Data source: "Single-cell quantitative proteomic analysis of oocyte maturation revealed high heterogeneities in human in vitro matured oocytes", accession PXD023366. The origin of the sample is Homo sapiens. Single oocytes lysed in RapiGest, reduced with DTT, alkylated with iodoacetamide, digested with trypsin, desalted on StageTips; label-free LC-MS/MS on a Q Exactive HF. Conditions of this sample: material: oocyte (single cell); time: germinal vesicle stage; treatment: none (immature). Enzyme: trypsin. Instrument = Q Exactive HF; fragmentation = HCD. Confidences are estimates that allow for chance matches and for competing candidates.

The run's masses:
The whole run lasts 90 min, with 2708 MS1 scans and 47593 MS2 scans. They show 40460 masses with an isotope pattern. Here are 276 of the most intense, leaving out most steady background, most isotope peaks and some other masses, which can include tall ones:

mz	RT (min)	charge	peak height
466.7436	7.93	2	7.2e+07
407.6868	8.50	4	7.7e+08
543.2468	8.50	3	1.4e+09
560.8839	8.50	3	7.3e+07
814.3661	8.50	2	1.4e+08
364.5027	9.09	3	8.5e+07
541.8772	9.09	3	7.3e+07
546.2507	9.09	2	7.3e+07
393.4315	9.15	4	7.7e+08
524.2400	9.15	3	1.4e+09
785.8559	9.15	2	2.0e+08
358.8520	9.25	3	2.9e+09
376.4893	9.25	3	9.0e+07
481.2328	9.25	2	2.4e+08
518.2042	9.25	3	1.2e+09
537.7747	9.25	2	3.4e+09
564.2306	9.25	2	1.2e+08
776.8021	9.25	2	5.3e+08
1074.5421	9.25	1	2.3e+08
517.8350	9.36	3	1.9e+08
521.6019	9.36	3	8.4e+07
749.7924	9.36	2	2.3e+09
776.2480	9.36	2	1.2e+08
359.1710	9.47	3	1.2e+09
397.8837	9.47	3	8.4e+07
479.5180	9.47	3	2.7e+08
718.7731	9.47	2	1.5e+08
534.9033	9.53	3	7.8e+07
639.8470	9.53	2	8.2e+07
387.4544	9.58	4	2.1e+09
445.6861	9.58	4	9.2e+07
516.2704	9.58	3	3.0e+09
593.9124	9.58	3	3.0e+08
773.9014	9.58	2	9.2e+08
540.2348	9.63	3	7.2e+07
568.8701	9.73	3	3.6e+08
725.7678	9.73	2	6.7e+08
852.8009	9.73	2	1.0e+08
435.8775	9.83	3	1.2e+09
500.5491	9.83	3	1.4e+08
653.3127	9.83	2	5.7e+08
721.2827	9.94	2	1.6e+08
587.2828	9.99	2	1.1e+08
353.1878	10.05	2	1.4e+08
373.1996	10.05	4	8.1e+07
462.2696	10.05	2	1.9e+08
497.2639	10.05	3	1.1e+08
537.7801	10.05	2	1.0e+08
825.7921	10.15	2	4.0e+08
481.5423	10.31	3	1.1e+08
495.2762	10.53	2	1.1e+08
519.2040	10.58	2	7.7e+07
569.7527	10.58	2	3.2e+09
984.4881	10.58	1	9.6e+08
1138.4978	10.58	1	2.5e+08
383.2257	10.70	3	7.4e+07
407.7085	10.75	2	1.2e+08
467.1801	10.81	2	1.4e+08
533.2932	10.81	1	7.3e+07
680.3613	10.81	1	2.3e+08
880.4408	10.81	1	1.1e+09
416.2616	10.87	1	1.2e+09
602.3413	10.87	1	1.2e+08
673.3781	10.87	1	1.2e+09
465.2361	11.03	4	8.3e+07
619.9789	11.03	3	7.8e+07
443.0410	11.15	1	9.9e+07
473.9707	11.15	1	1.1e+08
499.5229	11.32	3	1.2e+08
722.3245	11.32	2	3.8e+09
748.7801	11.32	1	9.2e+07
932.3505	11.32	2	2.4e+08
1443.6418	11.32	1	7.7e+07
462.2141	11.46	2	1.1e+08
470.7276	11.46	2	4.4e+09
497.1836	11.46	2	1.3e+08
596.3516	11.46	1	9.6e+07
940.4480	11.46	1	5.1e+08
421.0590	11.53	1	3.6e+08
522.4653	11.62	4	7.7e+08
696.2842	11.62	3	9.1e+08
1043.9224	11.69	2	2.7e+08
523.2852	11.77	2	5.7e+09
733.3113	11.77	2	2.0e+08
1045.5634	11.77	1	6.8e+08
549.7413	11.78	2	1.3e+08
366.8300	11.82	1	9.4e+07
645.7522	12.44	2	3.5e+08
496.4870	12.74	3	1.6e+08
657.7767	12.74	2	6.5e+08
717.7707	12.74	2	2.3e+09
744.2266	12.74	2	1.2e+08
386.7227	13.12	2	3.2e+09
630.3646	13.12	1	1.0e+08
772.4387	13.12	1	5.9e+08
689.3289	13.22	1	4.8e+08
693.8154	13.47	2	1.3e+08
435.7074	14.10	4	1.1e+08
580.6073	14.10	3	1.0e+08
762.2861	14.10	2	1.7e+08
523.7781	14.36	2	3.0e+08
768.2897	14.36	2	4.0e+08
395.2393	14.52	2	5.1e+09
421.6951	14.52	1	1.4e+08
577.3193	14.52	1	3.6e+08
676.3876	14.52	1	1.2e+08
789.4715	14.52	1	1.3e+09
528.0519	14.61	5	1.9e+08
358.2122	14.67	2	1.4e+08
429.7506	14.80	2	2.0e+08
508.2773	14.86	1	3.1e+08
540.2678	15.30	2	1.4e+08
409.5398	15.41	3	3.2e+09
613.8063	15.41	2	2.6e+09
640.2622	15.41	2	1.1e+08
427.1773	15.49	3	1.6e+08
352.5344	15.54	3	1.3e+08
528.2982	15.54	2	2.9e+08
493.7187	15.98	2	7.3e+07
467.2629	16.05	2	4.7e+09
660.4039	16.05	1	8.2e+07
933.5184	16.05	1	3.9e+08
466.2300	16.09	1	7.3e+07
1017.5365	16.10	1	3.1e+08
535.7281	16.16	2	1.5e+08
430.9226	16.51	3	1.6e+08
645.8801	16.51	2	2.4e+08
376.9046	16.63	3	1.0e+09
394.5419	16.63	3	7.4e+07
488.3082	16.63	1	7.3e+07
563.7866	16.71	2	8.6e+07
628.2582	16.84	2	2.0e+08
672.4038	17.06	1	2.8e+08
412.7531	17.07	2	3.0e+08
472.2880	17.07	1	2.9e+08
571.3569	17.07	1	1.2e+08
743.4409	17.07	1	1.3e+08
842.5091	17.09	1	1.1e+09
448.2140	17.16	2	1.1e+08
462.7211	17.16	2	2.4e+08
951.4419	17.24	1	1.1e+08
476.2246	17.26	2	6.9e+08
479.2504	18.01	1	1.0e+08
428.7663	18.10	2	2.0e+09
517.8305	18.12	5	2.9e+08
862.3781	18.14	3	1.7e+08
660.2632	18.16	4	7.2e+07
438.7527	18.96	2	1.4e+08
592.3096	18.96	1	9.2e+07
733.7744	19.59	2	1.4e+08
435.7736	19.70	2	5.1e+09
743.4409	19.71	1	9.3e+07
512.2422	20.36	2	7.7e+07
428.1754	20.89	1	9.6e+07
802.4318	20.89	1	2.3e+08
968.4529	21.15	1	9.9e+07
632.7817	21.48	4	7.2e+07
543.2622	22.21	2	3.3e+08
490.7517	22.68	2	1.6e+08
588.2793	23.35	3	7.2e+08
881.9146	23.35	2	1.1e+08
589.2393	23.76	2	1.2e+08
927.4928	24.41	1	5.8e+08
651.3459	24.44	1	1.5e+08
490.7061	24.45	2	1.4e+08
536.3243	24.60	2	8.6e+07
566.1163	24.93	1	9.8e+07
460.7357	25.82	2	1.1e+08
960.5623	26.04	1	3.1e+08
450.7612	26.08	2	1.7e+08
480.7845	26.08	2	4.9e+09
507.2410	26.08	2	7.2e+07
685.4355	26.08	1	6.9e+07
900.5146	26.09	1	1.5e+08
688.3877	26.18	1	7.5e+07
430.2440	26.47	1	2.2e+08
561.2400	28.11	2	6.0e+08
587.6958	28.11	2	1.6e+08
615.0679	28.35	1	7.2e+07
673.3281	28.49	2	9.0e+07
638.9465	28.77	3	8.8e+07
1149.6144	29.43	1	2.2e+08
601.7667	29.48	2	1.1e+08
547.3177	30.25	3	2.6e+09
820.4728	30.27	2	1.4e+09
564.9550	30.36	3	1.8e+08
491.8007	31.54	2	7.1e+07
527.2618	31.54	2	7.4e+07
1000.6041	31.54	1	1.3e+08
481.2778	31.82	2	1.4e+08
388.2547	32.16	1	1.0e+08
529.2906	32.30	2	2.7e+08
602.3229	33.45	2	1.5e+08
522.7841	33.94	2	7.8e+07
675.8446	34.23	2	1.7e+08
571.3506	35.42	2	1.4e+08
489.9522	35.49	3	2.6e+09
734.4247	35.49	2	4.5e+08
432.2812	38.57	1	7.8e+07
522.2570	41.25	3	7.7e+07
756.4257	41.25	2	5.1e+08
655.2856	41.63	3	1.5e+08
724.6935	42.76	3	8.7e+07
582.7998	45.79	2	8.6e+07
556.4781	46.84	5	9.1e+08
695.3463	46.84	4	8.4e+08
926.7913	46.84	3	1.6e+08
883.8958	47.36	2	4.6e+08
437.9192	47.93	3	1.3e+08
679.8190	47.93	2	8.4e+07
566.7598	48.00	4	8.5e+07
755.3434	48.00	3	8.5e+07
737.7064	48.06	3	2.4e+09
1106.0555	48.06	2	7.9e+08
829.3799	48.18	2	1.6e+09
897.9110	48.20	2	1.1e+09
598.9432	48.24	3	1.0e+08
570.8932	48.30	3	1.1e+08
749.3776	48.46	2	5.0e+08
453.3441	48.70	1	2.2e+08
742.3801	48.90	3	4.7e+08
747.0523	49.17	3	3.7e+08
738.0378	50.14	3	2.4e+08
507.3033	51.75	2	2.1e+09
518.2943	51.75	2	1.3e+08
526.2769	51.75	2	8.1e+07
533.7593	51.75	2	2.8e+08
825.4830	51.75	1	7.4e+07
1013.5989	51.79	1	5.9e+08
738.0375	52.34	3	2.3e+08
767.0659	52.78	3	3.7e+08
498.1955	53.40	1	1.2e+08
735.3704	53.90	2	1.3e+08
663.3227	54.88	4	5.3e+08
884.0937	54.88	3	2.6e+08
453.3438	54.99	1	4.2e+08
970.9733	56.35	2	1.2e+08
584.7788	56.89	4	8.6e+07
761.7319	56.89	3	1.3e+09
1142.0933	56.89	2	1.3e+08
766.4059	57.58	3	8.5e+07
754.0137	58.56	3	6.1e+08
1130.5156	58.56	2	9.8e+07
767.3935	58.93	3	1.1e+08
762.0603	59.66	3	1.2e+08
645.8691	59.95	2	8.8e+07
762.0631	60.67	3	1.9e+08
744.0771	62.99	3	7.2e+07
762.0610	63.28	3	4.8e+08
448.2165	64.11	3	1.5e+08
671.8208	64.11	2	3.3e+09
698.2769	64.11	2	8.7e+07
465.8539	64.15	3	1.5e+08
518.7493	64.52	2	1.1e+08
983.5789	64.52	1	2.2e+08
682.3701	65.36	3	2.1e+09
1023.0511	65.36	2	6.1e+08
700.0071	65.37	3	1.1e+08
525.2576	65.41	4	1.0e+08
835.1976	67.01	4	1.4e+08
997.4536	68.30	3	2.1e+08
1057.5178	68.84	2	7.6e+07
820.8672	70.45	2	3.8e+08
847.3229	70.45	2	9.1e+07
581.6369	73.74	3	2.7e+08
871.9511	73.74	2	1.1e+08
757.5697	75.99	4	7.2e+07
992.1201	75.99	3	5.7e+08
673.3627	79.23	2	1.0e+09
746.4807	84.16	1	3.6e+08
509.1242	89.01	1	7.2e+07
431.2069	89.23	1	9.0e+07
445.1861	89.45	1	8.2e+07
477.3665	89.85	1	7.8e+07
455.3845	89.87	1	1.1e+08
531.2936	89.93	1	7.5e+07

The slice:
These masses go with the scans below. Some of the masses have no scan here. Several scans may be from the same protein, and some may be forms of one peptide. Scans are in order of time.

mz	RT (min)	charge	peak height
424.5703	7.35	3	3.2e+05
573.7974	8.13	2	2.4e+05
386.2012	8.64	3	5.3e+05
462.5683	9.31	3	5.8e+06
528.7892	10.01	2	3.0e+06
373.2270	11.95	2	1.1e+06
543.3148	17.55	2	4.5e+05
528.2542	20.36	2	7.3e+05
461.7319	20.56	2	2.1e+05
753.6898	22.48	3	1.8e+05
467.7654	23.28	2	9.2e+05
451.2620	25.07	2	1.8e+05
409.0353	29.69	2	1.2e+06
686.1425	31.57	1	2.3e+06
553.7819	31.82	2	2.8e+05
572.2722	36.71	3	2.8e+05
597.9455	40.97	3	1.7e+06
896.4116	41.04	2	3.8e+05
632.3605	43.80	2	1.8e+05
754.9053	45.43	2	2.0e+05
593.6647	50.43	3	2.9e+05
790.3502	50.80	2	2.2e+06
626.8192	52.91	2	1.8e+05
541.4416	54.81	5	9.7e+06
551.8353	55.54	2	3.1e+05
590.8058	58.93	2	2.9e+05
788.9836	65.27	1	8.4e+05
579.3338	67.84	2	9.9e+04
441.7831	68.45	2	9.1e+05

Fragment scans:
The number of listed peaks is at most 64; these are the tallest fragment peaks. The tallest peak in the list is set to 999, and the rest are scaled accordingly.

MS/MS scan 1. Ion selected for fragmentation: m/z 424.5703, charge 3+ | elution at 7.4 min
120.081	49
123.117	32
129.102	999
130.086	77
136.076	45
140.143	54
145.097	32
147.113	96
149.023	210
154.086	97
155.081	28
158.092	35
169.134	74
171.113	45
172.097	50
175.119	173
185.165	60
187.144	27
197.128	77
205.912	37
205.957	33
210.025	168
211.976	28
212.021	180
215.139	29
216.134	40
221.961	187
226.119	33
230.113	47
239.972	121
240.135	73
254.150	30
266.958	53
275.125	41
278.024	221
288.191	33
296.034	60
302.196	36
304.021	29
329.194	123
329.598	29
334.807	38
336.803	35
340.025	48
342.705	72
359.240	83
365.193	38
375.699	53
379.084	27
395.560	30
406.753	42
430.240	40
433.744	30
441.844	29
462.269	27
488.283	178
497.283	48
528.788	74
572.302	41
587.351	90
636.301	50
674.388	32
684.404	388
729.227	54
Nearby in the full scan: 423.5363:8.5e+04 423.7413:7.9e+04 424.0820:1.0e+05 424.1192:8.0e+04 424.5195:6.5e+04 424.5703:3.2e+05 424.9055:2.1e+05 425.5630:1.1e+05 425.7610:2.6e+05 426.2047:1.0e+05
Peak annotations:
175.119: y(1)+ +R
359.240: y(3)+ +AI
488.283: y(4)+ +E
587.351: y(5)+ +V
684.404: y(6)+ +P
342.705: y(6)++
406.753: y(7)++ +K
528.788: y(9)++ +DE
395.560: y(10)+++ +K
216.134: b(2)+ +SK
158.092: y(1)-NH3+
462.269: y(8)-H2O++
Candidates:
1. SKDEKPVEAIR (very strong)
Protein: DnaJ homolog subfamily C member 3 (DNAJC3, Q13217)

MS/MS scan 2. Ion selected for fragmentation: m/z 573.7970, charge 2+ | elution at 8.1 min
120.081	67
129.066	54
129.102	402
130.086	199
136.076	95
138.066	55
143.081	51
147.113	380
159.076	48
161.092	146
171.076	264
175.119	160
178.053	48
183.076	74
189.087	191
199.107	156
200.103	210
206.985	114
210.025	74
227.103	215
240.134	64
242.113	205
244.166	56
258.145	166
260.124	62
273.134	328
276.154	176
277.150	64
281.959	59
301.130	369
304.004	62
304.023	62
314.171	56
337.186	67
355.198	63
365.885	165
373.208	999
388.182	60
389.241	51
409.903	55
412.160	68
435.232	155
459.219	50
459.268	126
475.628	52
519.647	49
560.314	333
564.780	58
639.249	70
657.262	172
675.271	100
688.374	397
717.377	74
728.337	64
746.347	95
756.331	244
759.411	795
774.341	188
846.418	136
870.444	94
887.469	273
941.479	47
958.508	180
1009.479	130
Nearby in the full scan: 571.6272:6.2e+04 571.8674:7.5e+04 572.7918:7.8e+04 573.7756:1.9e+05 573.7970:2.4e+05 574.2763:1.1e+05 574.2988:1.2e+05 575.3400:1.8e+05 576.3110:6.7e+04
Peak annotations:
175.119: y(1)+ +R
459.268: y(4)+ +GNI
560.314: y(5)+ +T
688.374: y(6)+ +Q
759.411: y(7)+ +A
887.469: y(8)+ +Q
958.508: y(9)+ +A
189.087: b(2)+ +TS
260.124: b(3)+ +A
388.182: b(4)+ +Q
459.219: b(5)+ +A
870.444: y(8)-NH3+
435.232: y(8)-H2O++
941.479: y(9)-NH3+
171.076: b(2)-H2O+
242.113: b(3)-H2O+
161.092: a(2)+
Candidates:
1. TSAQAQTGNIR (very strong)
Protein: Piwi-like protein 3 (PIWIL3, Q7Z3Z3)

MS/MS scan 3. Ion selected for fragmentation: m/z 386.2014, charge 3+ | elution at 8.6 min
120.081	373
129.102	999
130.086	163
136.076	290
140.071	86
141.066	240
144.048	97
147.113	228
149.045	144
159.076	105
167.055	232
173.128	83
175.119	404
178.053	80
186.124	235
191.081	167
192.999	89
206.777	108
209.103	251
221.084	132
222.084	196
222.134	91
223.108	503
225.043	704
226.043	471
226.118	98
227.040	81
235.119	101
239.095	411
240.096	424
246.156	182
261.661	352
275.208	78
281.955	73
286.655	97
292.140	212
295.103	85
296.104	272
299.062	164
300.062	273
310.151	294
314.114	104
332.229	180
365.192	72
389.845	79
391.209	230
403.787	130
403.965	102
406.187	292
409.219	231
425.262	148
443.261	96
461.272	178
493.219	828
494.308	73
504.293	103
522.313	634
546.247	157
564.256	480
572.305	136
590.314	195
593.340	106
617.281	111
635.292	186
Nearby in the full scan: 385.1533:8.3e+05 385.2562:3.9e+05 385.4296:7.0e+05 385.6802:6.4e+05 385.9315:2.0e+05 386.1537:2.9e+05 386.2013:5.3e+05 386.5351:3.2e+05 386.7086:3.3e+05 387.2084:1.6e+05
Peak annotations:
175.119: y(1)+ +R
246.156: y(2)+ +A
406.187: y(3)+ +C(cam)
493.219: y(4)+ +S
564.256: y(5)+ +A
635.292: y(6)+ +A
209.103: b(2)+ +AH
310.151: b(3)+ +T
409.219: b(4)+ +V
593.340: b(6)+ +LA
546.247: y(5)-H2O+
617.281: y(6)-H2O+
292.140: b(3)-H2O+
391.209: b(4)-H2O+
504.293: b(5)-H2O+
Candidates:
1. AHTVLAASC(cam)AR (very strong)
Protein: Protein THEM6 (THEM6, Q8WUY1)

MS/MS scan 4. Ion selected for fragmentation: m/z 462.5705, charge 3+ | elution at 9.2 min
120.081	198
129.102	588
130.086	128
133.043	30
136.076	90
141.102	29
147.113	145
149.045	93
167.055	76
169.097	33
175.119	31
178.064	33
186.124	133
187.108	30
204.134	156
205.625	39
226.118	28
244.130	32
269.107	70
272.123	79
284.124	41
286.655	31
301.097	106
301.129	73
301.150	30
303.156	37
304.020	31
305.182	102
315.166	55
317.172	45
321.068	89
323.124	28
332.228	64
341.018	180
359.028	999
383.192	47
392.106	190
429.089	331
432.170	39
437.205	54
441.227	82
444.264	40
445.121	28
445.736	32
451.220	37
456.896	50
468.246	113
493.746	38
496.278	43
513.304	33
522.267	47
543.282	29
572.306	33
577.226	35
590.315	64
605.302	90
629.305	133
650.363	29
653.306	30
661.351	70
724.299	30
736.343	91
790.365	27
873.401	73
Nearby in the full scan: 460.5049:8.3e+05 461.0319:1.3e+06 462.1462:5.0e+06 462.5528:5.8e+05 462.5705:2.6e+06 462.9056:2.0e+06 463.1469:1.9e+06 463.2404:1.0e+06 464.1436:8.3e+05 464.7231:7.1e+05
Peak annotations:
147.113: y(1)+ +K
204.134: y(2)+ +G
305.182: y(3)+ +T
468.246: y(4)+ +Y
605.302: y(5)+ +H
303.156: y(5)++
736.343: y(6)+ +M
873.401: y(7)+ +H
437.205: y(7)++
493.746: y(8)++ +L
543.282: y(9)++ +V
629.305: y(11)++ +GD
186.124: b(2)+ +KG
301.150: b(3)+ +D
513.304: b(5)+ +VL
650.363: b(6)+ +H
129.102: y(1)-H2O+
130.086: y(1)-NH3+
187.108: y(2)-NH3+
451.220: y(4)-NH3+
169.097: b(2)-NH3+
284.124: b(3)-NH3+
383.192: b(4)-NH3+
496.278: b(5)-NH3+
317.172: b(6)-NH3++
456.896: p-NH3+++
272.123: int(GDV)
432.170: int(MHY)
136.076: Imm-Y
Candidates:
1. KGDVLHMHYTGK (very strong)
Protein: Peptidyl-prolyl cis-trans isomerase FKBP2 (FKBP2, P26885)

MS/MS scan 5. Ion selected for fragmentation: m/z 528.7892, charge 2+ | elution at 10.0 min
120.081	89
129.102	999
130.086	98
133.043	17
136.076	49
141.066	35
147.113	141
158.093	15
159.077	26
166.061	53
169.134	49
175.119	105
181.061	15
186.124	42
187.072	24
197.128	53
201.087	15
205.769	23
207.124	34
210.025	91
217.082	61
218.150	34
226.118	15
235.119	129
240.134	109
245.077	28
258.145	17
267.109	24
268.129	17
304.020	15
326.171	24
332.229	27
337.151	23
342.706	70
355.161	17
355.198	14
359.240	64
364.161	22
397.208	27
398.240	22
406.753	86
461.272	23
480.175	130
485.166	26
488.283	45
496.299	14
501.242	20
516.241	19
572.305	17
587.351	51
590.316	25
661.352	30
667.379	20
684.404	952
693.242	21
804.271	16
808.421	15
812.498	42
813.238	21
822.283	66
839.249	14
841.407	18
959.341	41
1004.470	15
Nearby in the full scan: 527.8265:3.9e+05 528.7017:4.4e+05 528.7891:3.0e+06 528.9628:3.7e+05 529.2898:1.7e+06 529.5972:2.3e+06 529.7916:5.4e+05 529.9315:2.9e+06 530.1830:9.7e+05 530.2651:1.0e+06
Against scan 1, the neutral mass is about 215.13 Da lighter. The peaks in common include that scan's y(1)+, y(3)+, y(4)+, y(5)+, y(6)+, y(6)++ and y(7)++.
Peak annotations:
175.119: y(1)+ +R
359.240: y(3)+ +AI
488.283: y(4)+ +E
587.351: y(5)+ +V
684.404: y(6)+ +P
342.706: y(6)++
812.498: y(7)+ +K
406.753: y(7)++
245.077: b(2)+ +DE
158.093: y(1)-NH3+
667.379: y(6)-NH3+
398.240: y(7)-NH3++
355.161: b(3)-H2O+
217.082: a(2)+
326.171: int(PVE)
355.198: int(EKP)
397.208: int(PVEA)
Candidates:
1. DEKPVEAIR (very strong)
Protein: DnaJ homolog subfamily C member 3 (DNAJC3, Q13217)

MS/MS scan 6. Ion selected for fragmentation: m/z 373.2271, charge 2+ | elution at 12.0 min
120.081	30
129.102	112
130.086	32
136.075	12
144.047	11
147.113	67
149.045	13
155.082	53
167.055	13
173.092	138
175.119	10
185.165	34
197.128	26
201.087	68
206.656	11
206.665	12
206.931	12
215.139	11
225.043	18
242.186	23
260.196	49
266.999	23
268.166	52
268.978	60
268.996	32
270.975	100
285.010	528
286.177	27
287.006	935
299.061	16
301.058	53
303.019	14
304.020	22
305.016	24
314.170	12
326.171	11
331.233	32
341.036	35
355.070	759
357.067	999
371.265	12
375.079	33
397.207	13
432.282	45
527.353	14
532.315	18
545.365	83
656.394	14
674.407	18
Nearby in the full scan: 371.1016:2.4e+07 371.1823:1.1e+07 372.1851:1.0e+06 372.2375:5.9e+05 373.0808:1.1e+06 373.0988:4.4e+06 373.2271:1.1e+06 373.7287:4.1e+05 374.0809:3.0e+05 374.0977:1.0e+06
Peak annotations:
147.113: y(1)+ +K
260.196: y(2)+ +L
331.233: y(3)+ +A
432.282: y(4)+ +T
545.365: y(5)+ +L
674.407: y(6)+ +E
201.087: b(2)+ +AE
314.170: b(3)+ +L
129.102: y(1)-H2O+
130.086: y(1)-NH3+
242.186: y(2)-H2O+
527.353: y(5)-H2O+
656.394: y(6)-H2O+
397.207: b(4)-H2O+
173.092: a(2)+
286.177: a(3)+
Candidates:
1. AELTALK (strong)
Protein: Protein C3orf33 (C3orf33, Q6P1S2)

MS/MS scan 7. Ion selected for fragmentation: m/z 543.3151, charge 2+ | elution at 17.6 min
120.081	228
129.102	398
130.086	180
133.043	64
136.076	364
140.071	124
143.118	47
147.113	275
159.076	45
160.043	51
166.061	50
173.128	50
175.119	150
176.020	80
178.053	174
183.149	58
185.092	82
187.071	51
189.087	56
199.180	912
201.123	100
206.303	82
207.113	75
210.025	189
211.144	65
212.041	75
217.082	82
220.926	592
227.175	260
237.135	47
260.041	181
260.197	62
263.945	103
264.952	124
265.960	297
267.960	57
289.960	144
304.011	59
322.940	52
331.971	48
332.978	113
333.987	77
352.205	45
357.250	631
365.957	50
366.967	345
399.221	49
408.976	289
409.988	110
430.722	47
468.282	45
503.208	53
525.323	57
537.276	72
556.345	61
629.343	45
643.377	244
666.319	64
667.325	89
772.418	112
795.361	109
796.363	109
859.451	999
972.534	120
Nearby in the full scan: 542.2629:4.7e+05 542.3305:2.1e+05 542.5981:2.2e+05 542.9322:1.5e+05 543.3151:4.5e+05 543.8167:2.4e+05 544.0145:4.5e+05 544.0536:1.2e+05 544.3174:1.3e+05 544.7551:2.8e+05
Peak annotations:
147.113: y(1)+ +K
260.197: y(2)+ +L
357.250: y(3)+ +P
556.345: y(5)+ +AQ
643.377: y(6)+ +S
772.418: y(7)+ +E
859.451: y(8)+ +S
972.534: y(9)+ +L
227.175: b(2)+ +LL
129.102: y(1)-H2O+
130.086: y(1)-NH3+
468.282: y(4)-NH3+
199.180: a(2)+
Candidates:
1. LLSESAQPLK (very strong)
Protein: Thioredoxin-related transmembrane protein 1 (TMX1, Q9H3N1)

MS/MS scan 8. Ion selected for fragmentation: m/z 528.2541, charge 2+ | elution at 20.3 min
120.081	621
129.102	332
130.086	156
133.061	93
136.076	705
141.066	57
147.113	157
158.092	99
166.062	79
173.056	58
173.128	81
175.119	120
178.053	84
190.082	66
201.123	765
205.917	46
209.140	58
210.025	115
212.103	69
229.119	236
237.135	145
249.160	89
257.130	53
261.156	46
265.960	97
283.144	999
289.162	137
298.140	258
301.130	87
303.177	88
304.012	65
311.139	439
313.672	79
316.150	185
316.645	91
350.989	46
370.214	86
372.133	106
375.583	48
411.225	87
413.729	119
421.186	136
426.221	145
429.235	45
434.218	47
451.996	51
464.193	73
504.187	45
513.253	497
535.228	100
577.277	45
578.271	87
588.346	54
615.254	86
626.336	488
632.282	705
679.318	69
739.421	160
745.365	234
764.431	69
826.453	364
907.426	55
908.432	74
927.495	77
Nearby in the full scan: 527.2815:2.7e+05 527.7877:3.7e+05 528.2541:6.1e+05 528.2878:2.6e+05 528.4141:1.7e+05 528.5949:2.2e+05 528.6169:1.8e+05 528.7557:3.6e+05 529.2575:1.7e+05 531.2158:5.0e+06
Peak annotations:
147.113: y(1)+ +K
261.156: y(2)+ +N
421.186: y(3)+ +C(cam)
535.228: y(4)+ +N
632.282: y(5)+ +P
316.645: y(5)++
745.365: y(6)+ +L
908.432: y(7)+ +Y
311.139: b(2)+ +FY
129.102: y(1)-H2O+
130.086: y(1)-NH3+
615.254: y(5)-NH3+
283.144: a(2)+
212.103: int(PN)
372.133: int(PNC(cam))
120.081: Imm-F
136.076: Imm-Y
Candidates:
1. FYLPNC(cam)NK (very strong)
Protein: Insulin-like growth factor-binding protein 1 (IGFBP1, P08833)
Probable co-eluting peptide: IYYHVVETGSMGAR/3 at m/z 528.26, with y(1)+ 175.119, y(3)+ 303.177, y(4)+ 434.218, b(4)+ 577.277, y(6)+ 578.271, y(7)+ 679.318, y(9)+ 907.426

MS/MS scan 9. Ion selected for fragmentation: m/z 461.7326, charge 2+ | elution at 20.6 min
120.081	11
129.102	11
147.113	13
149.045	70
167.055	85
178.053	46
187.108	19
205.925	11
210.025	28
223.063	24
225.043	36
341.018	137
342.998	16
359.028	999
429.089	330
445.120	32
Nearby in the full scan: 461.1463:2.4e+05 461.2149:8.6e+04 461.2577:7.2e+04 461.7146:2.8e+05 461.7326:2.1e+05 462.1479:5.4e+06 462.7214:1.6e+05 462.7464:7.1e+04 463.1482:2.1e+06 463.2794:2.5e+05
Peak annotations:
147.113: y(1)+ +K
129.102: y(1)-H2O+
187.108: a(2)+
Candidates:
1. DVELTSMK (weak)
Protein: E3 ubiquitin-protein ligase CCNB1IP1 (CCNB1IP1, Q9NPC3), if the peptide is right

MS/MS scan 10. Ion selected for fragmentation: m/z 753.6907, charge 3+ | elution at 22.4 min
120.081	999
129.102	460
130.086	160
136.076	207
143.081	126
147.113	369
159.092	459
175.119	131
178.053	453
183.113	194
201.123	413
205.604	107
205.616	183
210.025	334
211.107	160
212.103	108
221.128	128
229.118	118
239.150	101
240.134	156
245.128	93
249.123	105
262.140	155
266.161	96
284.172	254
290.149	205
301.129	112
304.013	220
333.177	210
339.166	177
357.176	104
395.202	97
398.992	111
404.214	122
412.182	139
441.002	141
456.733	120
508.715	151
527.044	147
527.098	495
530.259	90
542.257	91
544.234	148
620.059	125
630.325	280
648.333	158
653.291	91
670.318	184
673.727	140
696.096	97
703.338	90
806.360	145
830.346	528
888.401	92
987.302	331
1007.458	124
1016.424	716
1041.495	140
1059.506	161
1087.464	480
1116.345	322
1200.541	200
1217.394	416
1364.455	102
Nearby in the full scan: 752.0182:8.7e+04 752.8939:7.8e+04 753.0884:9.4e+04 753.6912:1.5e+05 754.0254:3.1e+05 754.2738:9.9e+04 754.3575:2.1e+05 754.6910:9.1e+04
Peak annotations:
147.113: y(1)+ +K
284.172: y(2)+ +H
542.257: y(4)+ +EE
670.318: y(5)+ +Q
830.346: y(6)+ +C(cam)
1016.424: y(7)+ +W
508.715: y(7)++
1087.464: y(8)+ +A
544.234: y(8)++
1200.541: y(9)+ +L
806.360: y(13)++
229.118: b(2)+ +EV
357.176: b(3)+ +Q
648.333: b(5)+ +KY
1059.506: b(9)+
530.259: b(9)++
129.102: y(1)-H2O+
130.086: y(1)-NH3+
266.161: y(2)-H2O+
395.202: y(3)-H2O+
653.291: y(5)-NH3+
1007.458: y(16)-NH3++
211.107: b(2)-H2O+
339.166: b(3)-H2O+
630.325: b(5)-H2O+
456.733: b(8)-H2O++
1041.495: b(9)-H2O+
201.123: a(2)+
212.103: int(PN)
412.182: int(PNAE)
136.076: Imm-Y
159.092: Imm-W
Candidates:
1. EVQKYPNAELAWC(cam)QEEHK (very strong)
Protein: 2-oxoglutarate dehydrogenase complex component E1 (OGDH, Q02218)

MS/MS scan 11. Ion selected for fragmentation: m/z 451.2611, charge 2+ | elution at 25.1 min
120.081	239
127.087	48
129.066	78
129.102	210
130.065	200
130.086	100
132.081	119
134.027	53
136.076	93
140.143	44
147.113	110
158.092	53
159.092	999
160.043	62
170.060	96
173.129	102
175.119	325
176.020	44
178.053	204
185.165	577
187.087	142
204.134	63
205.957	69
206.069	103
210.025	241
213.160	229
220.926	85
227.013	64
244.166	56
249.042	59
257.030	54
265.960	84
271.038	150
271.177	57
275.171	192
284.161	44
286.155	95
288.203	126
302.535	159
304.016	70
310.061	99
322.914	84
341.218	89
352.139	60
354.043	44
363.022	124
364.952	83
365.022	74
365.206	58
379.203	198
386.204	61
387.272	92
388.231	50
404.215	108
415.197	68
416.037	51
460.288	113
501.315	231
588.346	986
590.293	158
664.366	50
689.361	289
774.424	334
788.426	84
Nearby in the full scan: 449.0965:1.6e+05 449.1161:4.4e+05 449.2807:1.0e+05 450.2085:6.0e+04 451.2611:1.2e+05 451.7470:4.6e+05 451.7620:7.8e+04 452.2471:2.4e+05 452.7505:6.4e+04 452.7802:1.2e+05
Peak annotations:
147.113: y(1)+ +K
204.134: y(2)+ +G
275.171: y(3)+ +A
404.215: y(4)+ +E
590.293: y(5)+ +W
689.361: y(6)+ +V
788.426: y(7)+ +V
213.160: b(2)+ +LV
129.102: y(1)-H2O+
130.086: y(1)-NH3+
386.204: y(4)-H2O+
185.165: a(2)+
415.197: int(VWE)
159.092: Imm-W
Candidates:
1. LVVWEAGK (very strong)
Protein: Interleukin-3 receptor subunit alpha (IL3RA, P26951)
Probable co-eluting peptide: GAWSNVLR/2 at m/z 451.75, with b(2)+ 129.066, y(1)+ 175.119, y(2)+ 288.203, y(3)+ 387.272, y(4)+ 501.315, y(5)+ 588.346, y(6)+ 774.424

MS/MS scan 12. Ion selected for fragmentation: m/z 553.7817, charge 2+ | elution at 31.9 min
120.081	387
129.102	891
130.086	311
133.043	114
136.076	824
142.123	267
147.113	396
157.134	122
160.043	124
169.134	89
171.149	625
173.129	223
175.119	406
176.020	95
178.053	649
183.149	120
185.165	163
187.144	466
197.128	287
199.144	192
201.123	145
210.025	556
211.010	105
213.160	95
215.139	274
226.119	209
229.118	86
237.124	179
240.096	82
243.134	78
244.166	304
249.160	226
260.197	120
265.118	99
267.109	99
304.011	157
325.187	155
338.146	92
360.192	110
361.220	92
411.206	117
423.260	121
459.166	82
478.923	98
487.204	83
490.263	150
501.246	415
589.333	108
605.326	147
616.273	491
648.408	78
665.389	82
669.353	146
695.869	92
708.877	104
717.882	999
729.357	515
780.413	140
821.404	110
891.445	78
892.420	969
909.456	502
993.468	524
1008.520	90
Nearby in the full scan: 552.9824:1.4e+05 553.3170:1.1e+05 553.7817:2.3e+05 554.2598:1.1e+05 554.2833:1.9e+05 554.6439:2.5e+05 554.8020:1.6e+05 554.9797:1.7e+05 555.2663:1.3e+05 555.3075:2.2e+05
Peak annotations:
175.119: y(1)+ +R
501.246: y(3)+ +YY
616.273: y(4)+ +D
729.357: y(5)+ +I
892.420: y(6)+ +Y
993.468: y(7)+ +T
215.139: b(2)+ +IT
197.128: b(2)-H2O+
360.192: b(3)-H2O+
187.144: a(2)+
136.076: Imm-Y
Candidates:
1. ITYIDYYR (very strong)
Protein: Piwi-like protein 3 (PIWIL3, Q7Z3Z3)

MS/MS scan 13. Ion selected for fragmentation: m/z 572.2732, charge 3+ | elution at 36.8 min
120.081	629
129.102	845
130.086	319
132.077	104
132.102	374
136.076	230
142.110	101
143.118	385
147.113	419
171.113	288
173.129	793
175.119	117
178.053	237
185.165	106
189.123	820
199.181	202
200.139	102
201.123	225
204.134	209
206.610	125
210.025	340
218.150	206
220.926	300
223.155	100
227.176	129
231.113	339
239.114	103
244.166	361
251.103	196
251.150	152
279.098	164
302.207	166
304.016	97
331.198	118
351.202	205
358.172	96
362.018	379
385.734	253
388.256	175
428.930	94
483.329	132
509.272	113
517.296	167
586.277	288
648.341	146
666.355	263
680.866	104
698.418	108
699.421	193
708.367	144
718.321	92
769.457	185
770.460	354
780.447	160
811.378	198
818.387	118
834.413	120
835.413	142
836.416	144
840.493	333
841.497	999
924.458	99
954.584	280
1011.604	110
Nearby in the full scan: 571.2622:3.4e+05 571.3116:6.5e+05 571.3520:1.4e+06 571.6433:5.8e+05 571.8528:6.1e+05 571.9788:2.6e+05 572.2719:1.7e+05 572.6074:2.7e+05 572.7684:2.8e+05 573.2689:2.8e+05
Peak annotations:
147.113: y(1)+ +K
204.134: y(2)+ +G
351.202: y(3)+ +F
509.272: y(5)+ +SA
708.367: y(8)+ +AGA
811.378: y(9)+ +C
924.458: y(10)+ +I
129.102: y(1)-H2O+
130.086: y(1)-NH3+
120.081: Imm-F
136.076: Imm-Y
Candidates:
1. QFNYTHICAGASAFGK (strong)
Protein: Electron transfer flavoprotein subunit alpha, mitochondrial (ETFA, P13804)

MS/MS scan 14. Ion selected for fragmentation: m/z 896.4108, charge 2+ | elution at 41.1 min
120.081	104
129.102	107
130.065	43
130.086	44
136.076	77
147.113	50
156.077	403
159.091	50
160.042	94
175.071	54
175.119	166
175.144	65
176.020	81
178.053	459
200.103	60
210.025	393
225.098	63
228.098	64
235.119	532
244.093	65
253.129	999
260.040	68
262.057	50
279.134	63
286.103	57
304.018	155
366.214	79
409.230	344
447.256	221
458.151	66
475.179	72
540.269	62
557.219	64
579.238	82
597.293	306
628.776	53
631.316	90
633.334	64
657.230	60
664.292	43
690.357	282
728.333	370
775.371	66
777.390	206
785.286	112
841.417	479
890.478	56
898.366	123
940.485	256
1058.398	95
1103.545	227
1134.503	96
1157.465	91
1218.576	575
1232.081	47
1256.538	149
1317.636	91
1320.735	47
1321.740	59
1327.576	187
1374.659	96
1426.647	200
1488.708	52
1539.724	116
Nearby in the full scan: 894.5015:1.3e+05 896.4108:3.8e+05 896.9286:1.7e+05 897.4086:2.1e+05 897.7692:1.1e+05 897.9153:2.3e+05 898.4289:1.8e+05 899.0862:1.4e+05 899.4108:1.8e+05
Peak annotations:
175.119: y(1)+ +R
409.230: y(3)+ +PH
540.269: y(4)+ +M
597.293: y(5)+ +G
728.333: y(6)+ +M
841.417: y(7)+ +I
940.485: y(8)+ +V
1103.545: y(9)+ +Y
1218.576: y(10)+ +D
1317.636: y(11)+ +V
1374.659: y(12)+ +G
1488.708: y(13)+ +N
175.071: b(2)+ +SS
475.179: b(5)+ +ENG
286.103: b(3)-H2O+
458.151: b(5)-NH3+
557.219: b(6)-NH3+
136.076: Imm-Y
Candidates:
1. SSENGVDYVIMGMPHR (very strong)
Protein: 2-oxoglutarate dehydrogenase complex component E1 (OGDH, Q02218)

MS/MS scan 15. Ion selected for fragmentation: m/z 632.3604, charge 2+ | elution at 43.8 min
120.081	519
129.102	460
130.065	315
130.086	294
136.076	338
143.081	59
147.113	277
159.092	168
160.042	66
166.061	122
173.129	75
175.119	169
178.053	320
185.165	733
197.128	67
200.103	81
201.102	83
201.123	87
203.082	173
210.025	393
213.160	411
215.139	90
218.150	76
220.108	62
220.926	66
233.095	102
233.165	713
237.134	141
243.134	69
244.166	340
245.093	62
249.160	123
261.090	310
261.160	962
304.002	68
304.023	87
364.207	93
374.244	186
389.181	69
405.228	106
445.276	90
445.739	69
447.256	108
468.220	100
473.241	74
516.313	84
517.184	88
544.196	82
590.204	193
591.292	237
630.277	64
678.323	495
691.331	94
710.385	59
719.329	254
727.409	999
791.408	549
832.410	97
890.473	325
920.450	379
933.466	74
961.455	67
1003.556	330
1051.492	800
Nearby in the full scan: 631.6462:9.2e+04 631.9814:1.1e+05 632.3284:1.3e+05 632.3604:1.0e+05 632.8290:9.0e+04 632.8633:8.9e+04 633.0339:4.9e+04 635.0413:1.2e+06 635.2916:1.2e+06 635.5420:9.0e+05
Peak annotations:
147.113: y(1)+ +K
445.276: y(4)+ +GQL
516.313: y(5)+ +A
727.409: y(7)+ +PN
364.207: y(7)++
890.473: y(8)+ +Y
445.739: y(8)++
1003.556: y(9)+ +L
261.160: b(2)+ +IF
374.244: b(3)+ +L
129.102: y(1)-H2O+
130.086: y(1)-NH3+
710.385: y(7)-NH3+
233.165: a(2)+
468.220: int(PNAGQ)
120.081: Imm-F
136.076: Imm-Y
Candidates:
1. IFLYPNAGQLK (very strong)
Protein: Mitochondrial intermediate peptidase (MIPEP, Q99797)
Probable co-eluting peptide: LVMELSGEMVR/2 at m/z 632.33, with y(1)+ 175.119, b(2)+ 213.160, y(3)+ 405.228, b(4)+ 473.241, y(5)+ 591.292, y(6)+ 678.323, y(7)+ 791.408, y(8)+ 920.450, y(9)+ 1051.492

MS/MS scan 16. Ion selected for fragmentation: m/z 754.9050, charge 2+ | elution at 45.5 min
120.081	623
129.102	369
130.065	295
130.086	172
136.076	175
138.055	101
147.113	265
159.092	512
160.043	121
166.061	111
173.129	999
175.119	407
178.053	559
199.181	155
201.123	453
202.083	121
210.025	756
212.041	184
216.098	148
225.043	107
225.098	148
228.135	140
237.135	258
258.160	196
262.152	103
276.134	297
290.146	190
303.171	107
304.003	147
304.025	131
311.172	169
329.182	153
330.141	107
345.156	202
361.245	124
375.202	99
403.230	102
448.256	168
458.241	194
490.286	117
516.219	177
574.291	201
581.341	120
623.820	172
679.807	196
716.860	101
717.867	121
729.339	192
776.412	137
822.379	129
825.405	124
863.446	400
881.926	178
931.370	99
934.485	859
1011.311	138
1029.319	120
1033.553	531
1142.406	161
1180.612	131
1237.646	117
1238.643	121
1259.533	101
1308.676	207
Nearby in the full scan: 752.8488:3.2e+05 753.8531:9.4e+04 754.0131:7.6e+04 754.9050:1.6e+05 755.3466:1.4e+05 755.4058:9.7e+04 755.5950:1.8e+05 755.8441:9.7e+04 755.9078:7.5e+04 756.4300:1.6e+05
Peak annotations:
147.113: y(1)+ +K
361.245: y(3)+ +LT
490.286: y(4)+ +E
776.412: y(7)+ +TNA
863.446: y(8)+ +S
934.485: y(9)+ +A
1033.553: y(10)+ +V
1180.612: y(11)+ +F
1237.646: y(12)+ +G
1308.676: y(13)+ +A
201.123: b(2)+ +SI
329.182: b(4)+ +AG
129.102: y(1)-H2O+
130.086: y(1)-NH3+
311.172: b(4)-H2O+
458.241: b(5)-H2O+
173.129: a(2)+
276.134: int(AGF)
375.202: int(AGFV)
120.081: Imm-F
1238.643: y(12)+ M+1
Candidates:
1. SIAGFVASTNAELTK (very strong)
Protein: Piwi-like protein 3 (PIWIL3, Q7Z3Z3)

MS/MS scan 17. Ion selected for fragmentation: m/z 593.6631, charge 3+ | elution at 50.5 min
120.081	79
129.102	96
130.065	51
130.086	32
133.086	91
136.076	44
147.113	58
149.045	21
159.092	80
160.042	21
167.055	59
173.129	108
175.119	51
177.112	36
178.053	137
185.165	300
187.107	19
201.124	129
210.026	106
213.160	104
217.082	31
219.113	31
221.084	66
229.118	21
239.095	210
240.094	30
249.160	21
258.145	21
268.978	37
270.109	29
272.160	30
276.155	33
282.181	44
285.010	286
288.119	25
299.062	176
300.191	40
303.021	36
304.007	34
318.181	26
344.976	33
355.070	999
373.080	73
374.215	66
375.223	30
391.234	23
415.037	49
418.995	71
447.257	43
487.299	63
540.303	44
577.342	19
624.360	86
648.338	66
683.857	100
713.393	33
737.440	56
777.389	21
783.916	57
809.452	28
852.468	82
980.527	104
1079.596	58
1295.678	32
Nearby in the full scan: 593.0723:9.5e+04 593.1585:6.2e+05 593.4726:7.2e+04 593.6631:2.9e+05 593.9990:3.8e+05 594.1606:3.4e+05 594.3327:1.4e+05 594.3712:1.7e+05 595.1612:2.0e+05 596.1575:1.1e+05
Peak annotations:
175.119: y(1)+ +R
374.215: y(3)+ +AQ
487.299: y(4)+ +L
624.360: y(5)+ +H
737.440: y(6)+ +L
852.468: y(7)+ +D
980.527: y(8)+ +Q
1079.596: y(9)+ +V
540.303: y(9)++
1295.678: y(11)+ +SE
648.338: y(11)++
683.857: y(12)++ +A
783.916: y(14)++ +SL
213.160: b(2)+ +LV
300.191: b(3)+ +S
282.181: b(3)-H2O+
185.165: a(2)+
270.109: int(ASE-H2O)
272.160: int(SLA)
288.119: int(ASE)
Candidates:
1. LVSLASEVQDLHLAQR (very strong)
Protein: Membrane-bound acylglycerophosphatidylinositol O-acyltransferase MBOAT7 (MBOAT7, Q96N66)

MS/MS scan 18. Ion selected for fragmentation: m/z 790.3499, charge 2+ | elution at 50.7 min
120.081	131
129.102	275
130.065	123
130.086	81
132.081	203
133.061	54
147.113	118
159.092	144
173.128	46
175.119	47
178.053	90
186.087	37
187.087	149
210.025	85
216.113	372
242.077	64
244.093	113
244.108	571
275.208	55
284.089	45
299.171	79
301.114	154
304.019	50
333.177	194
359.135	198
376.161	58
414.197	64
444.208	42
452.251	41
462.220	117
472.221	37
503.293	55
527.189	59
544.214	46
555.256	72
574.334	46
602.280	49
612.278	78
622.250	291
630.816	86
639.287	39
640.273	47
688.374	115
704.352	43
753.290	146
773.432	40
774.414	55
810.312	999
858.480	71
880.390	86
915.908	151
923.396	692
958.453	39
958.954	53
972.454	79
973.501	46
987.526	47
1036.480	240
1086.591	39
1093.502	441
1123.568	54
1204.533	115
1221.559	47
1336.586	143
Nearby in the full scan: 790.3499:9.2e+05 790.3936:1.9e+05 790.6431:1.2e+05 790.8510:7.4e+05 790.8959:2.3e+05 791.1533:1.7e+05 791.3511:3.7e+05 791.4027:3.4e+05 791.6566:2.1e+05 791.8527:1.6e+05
Peak annotations:
147.113: y(1)+ +K
333.177: y(3)+ +GE
462.220: y(4)+ +E
622.250: y(5)+ +C(cam)
753.290: y(6)+ +M
810.312: y(7)+ +G
923.396: y(8)+ +L
1036.480: y(9)+ +L
1093.502: y(10)+ +G
1221.559: y(11)+ +Q
1336.586: y(12)+ +D
244.108: b(2)+ +GW
359.135: b(3)+ +D
544.214: b(5)+ +QG
958.453: b(9)+
129.102: y(1)-H2O+
130.086: y(1)-NH3+
444.208: y(4)-H2O+
1204.533: y(11)-NH3+
602.280: y(11)-H2O++
527.189: b(5)-NH3+
639.287: b(6)-H2O+
640.273: b(6)-NH3+
216.113: a(2)+
186.087: int(QG)
244.093: int(DQ)
299.171: int(QGL)
301.114: int(DQG)
414.197: int(DQGL)
159.092: Imm-W
Candidates:
1. GWDQGLLGMC(cam)EGEK (very strong)
Protein: Peptidyl-prolyl cis-trans isomerase FKBP2 (FKBP2, P26885)

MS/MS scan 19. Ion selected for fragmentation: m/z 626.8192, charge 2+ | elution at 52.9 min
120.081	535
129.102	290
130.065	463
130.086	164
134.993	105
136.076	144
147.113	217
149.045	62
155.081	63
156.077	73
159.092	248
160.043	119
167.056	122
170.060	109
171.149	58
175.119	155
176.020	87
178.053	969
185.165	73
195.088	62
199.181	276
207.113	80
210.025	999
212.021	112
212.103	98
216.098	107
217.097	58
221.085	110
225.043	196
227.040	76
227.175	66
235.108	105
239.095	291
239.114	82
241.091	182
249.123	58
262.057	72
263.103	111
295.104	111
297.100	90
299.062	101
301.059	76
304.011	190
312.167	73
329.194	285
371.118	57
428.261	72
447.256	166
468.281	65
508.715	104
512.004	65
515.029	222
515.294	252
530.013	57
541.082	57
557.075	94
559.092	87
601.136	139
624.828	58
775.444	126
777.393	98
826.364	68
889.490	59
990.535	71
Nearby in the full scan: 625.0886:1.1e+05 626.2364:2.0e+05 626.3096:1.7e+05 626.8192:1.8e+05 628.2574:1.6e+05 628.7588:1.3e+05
Peak annotations:
175.119: y(1)+ +R
329.194: y(3)+ +PG
428.261: y(4)+ +V
515.294: y(5)+ +S
775.444: y(7)+ +FL
889.490: y(8)+ +N
990.535: y(9)+ +T
263.103: b(2)+ +FD
312.167: y(3)-NH3+
235.108: a(2)+
120.081: Imm-F
Candidates:
1. FDTNFLSVPGR (very strong)
Protein: Piwi-like protein 3 (PIWIL3, Q7Z3Z3)

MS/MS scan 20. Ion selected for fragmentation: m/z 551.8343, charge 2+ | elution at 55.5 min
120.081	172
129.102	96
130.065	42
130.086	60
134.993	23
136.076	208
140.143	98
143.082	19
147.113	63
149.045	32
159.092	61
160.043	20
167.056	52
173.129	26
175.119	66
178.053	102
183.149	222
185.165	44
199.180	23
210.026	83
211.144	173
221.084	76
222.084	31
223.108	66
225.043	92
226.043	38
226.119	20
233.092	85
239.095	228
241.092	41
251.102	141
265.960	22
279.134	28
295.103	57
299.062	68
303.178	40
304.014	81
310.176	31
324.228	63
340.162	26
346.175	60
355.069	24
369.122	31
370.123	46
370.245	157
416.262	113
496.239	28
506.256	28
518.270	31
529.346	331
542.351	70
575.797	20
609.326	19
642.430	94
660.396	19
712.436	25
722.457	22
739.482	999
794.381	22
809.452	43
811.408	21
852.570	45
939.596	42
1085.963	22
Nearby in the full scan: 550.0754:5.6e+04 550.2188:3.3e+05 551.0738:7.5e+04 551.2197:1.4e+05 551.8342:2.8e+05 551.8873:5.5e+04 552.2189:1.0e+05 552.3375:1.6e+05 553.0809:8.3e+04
Peak annotations:
175.119: y(1)+ +R
303.178: y(3)+ +AG
416.262: y(4)+ +L
529.346: y(5)+ +I
642.430: y(6)+ +I
739.482: y(7)+ +P
370.245: y(7)++
852.570: y(8)+ +I
939.596: y(9)+ +S
251.102: b(2)+ +YS
722.457: y(7)-NH3+
233.092: b(2)-H2O+
346.175: b(3)-H2O+
223.108: a(2)+
183.149: int(IP-CO)
211.144: int(IP)
324.228: int(IPI)
136.076: Imm-Y
Candidates:
1. YSIPIILAGR (very strong)
Protein: Probable ATP-dependent RNA helicase DDX4 (DDX4, Q9NQI0)

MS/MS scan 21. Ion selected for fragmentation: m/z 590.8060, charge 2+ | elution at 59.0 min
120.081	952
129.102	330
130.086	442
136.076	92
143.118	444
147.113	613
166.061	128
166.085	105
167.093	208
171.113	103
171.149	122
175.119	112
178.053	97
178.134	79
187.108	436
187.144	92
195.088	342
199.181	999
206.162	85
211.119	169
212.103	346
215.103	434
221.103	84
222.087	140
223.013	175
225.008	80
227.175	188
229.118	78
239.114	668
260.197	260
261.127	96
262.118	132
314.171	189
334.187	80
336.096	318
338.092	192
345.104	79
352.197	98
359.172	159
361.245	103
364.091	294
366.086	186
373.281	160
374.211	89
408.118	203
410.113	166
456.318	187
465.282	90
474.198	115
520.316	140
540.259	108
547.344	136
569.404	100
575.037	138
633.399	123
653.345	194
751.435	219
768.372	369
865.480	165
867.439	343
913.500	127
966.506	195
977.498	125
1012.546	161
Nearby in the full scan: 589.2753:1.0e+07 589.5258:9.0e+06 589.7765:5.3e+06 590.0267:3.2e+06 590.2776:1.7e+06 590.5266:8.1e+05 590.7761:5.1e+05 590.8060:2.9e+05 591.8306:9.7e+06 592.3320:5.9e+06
Peak annotations:
175.119: y(1)+ +R
540.259: y(4)+ +VCY
653.345: y(5)+ +L
768.372: y(6)+ +D
867.439: y(7)+ +V
966.506: y(8)+ +V
215.103: b(2)+ +DV
314.171: b(3)+ +V
187.108: a(2)+
136.076: Imm-Y
Candidates:
1. DVVVDLVCYR (very strong)
Protein: 2-oxoglutarate dehydrogenase complex component E1 (OGDH, Q02218) (or a close relative)

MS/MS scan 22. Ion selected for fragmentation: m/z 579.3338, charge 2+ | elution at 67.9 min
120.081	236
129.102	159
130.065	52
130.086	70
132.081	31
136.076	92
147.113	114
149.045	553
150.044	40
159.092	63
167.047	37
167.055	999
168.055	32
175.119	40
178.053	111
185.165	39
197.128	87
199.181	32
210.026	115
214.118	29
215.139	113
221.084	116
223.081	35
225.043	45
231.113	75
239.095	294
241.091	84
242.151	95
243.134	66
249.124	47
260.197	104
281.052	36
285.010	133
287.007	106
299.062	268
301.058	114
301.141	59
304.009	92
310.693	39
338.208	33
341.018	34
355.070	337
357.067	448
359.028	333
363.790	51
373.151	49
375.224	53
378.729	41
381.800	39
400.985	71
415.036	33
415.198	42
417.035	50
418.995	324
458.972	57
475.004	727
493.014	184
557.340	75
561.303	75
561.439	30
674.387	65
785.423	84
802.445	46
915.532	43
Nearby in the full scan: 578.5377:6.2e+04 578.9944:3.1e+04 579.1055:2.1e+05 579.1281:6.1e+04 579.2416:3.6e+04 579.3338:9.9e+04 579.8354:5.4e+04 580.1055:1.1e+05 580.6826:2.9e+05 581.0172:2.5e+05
Peak annotations:
147.113: y(1)+ +K
260.197: y(2)+ +L
375.224: y(3)+ +D
561.303: y(4)+ +W
674.387: y(5)+ +L
802.445: y(6)+ +Q
915.532: y(7)+ +L
243.134: b(2)+ +EL
129.102: y(1)-H2O+
130.086: y(1)-NH3+
785.423: y(6)-NH3+
338.208: b(3)-H2O+
215.139: a(2)+
159.092: Imm-W
Candidates:
1. ELLQLWDLK (strong)
Protein: Piwi-like protein 3 (PIWIL3, Q7Z3Z3)

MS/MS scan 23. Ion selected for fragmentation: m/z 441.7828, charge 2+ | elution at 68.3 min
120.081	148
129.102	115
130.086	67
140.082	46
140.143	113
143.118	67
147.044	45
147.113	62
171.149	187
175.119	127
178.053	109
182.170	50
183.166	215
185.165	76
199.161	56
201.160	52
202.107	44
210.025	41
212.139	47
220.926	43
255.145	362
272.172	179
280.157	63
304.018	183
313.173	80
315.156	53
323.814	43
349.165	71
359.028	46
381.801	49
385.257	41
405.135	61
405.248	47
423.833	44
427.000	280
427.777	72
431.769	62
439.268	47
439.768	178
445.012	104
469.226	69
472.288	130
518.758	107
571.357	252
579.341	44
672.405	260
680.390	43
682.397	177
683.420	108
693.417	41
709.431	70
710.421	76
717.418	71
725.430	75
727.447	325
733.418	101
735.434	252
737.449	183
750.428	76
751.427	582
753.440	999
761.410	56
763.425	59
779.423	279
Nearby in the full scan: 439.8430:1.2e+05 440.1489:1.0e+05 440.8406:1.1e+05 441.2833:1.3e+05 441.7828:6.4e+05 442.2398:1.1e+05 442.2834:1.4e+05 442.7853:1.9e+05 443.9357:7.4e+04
Peak annotations:
175.119: y(1)+ +R
272.172: y(2)+ +P
385.257: y(3)+ +L
472.288: y(4)+ +S
255.145: y(2)-NH3+
Candidates:
1. KKGPSLPR (weak)
Protein: Ankyrin repeat and MYND domain-containing protein 1 (ANKMY1, Q9P2S6), if the peptide is right

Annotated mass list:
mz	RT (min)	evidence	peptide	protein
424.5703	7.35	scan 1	SKDEKPVEAIR	DNAJC3
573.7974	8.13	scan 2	TSAQAQTGNIR	PIWIL3
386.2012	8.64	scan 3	AHTVLAASC(cam)AR	THEM6
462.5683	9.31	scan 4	KGDVLHMHYTGK	FKBP2
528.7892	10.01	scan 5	DEKPVEAIR	DNAJC3
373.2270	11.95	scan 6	AELTALK	C3orf33
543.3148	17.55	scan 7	LLSESAQPLK	TMX1
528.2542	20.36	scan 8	FYLPNC(cam)NK	IGFBP1
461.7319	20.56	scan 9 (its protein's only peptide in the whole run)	DVELTSMK (uncertain)	CCNB1IP1, if the peptide is right (rests on one peptide)
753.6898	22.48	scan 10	EVQKYPNAELAWC(cam)QEEHK	OGDH
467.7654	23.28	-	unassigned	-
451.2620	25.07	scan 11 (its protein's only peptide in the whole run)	LVVWEAGK	IL3RA (rests on one peptide)
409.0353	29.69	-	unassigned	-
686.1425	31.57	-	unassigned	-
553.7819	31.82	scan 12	ITYIDYYR	PIWIL3
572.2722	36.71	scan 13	QFNYTHICAGASAFGK	ETFA
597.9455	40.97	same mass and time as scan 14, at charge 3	SSENGVDYVIMGMPHR	OGDH
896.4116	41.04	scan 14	SSENGVDYVIMGMPHR	OGDH
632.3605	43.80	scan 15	IFLYPNAGQLK	MIPEP
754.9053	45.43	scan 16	SIAGFVASTNAELTK	PIWIL3
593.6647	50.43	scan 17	LVSLASEVQDLHLAQR	MBOAT7
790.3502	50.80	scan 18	GWDQGLLGMC(cam)EGEK	FKBP2
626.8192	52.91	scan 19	FDTNFLSVPGR	PIWIL3
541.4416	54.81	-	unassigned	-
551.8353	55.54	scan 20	YSIPIILAGR	DDX4
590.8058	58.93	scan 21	DVVVDLVCYR	OGDH (or a close relative)
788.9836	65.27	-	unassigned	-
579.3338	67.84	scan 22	ELLQLWDLK	PIWIL3
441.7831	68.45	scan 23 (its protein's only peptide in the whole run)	KKGPSLPR (uncertain)	ANKMY1, if the peptide is right (rests on one peptide)

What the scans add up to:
- Scans 1 and 5: 2 peptides of DnaJ homolog subfamily C member 3 (DNAJC3, Q13217). These scans cover residues 317-327 of its 504 residues.
- Scans 2, 12, 16, 19 and 22: 5 peptides of Piwi-like protein 3 (PIWIL3, Q7Z3Z3). These scans cover residues 301-311, 355-362, 451-470 and 665-679 of its 882 residues.
- Scans 4 and 18: 2 peptides of Peptidyl-prolyl cis-trans isomerase FKBP2 (FKBP2, P26885). These scans cover residues 48-59 and 88-101 of its 142 residues.
- Scans 10, 14 and 21: 3 peptides of 2-oxoglutarate dehydrogenase complex component E1 (OGDH, Q02218). These scans cover residues 297-312, 500-509 and 944-961 of its 1023 residues. 1 of the peptides could also come from a close relative.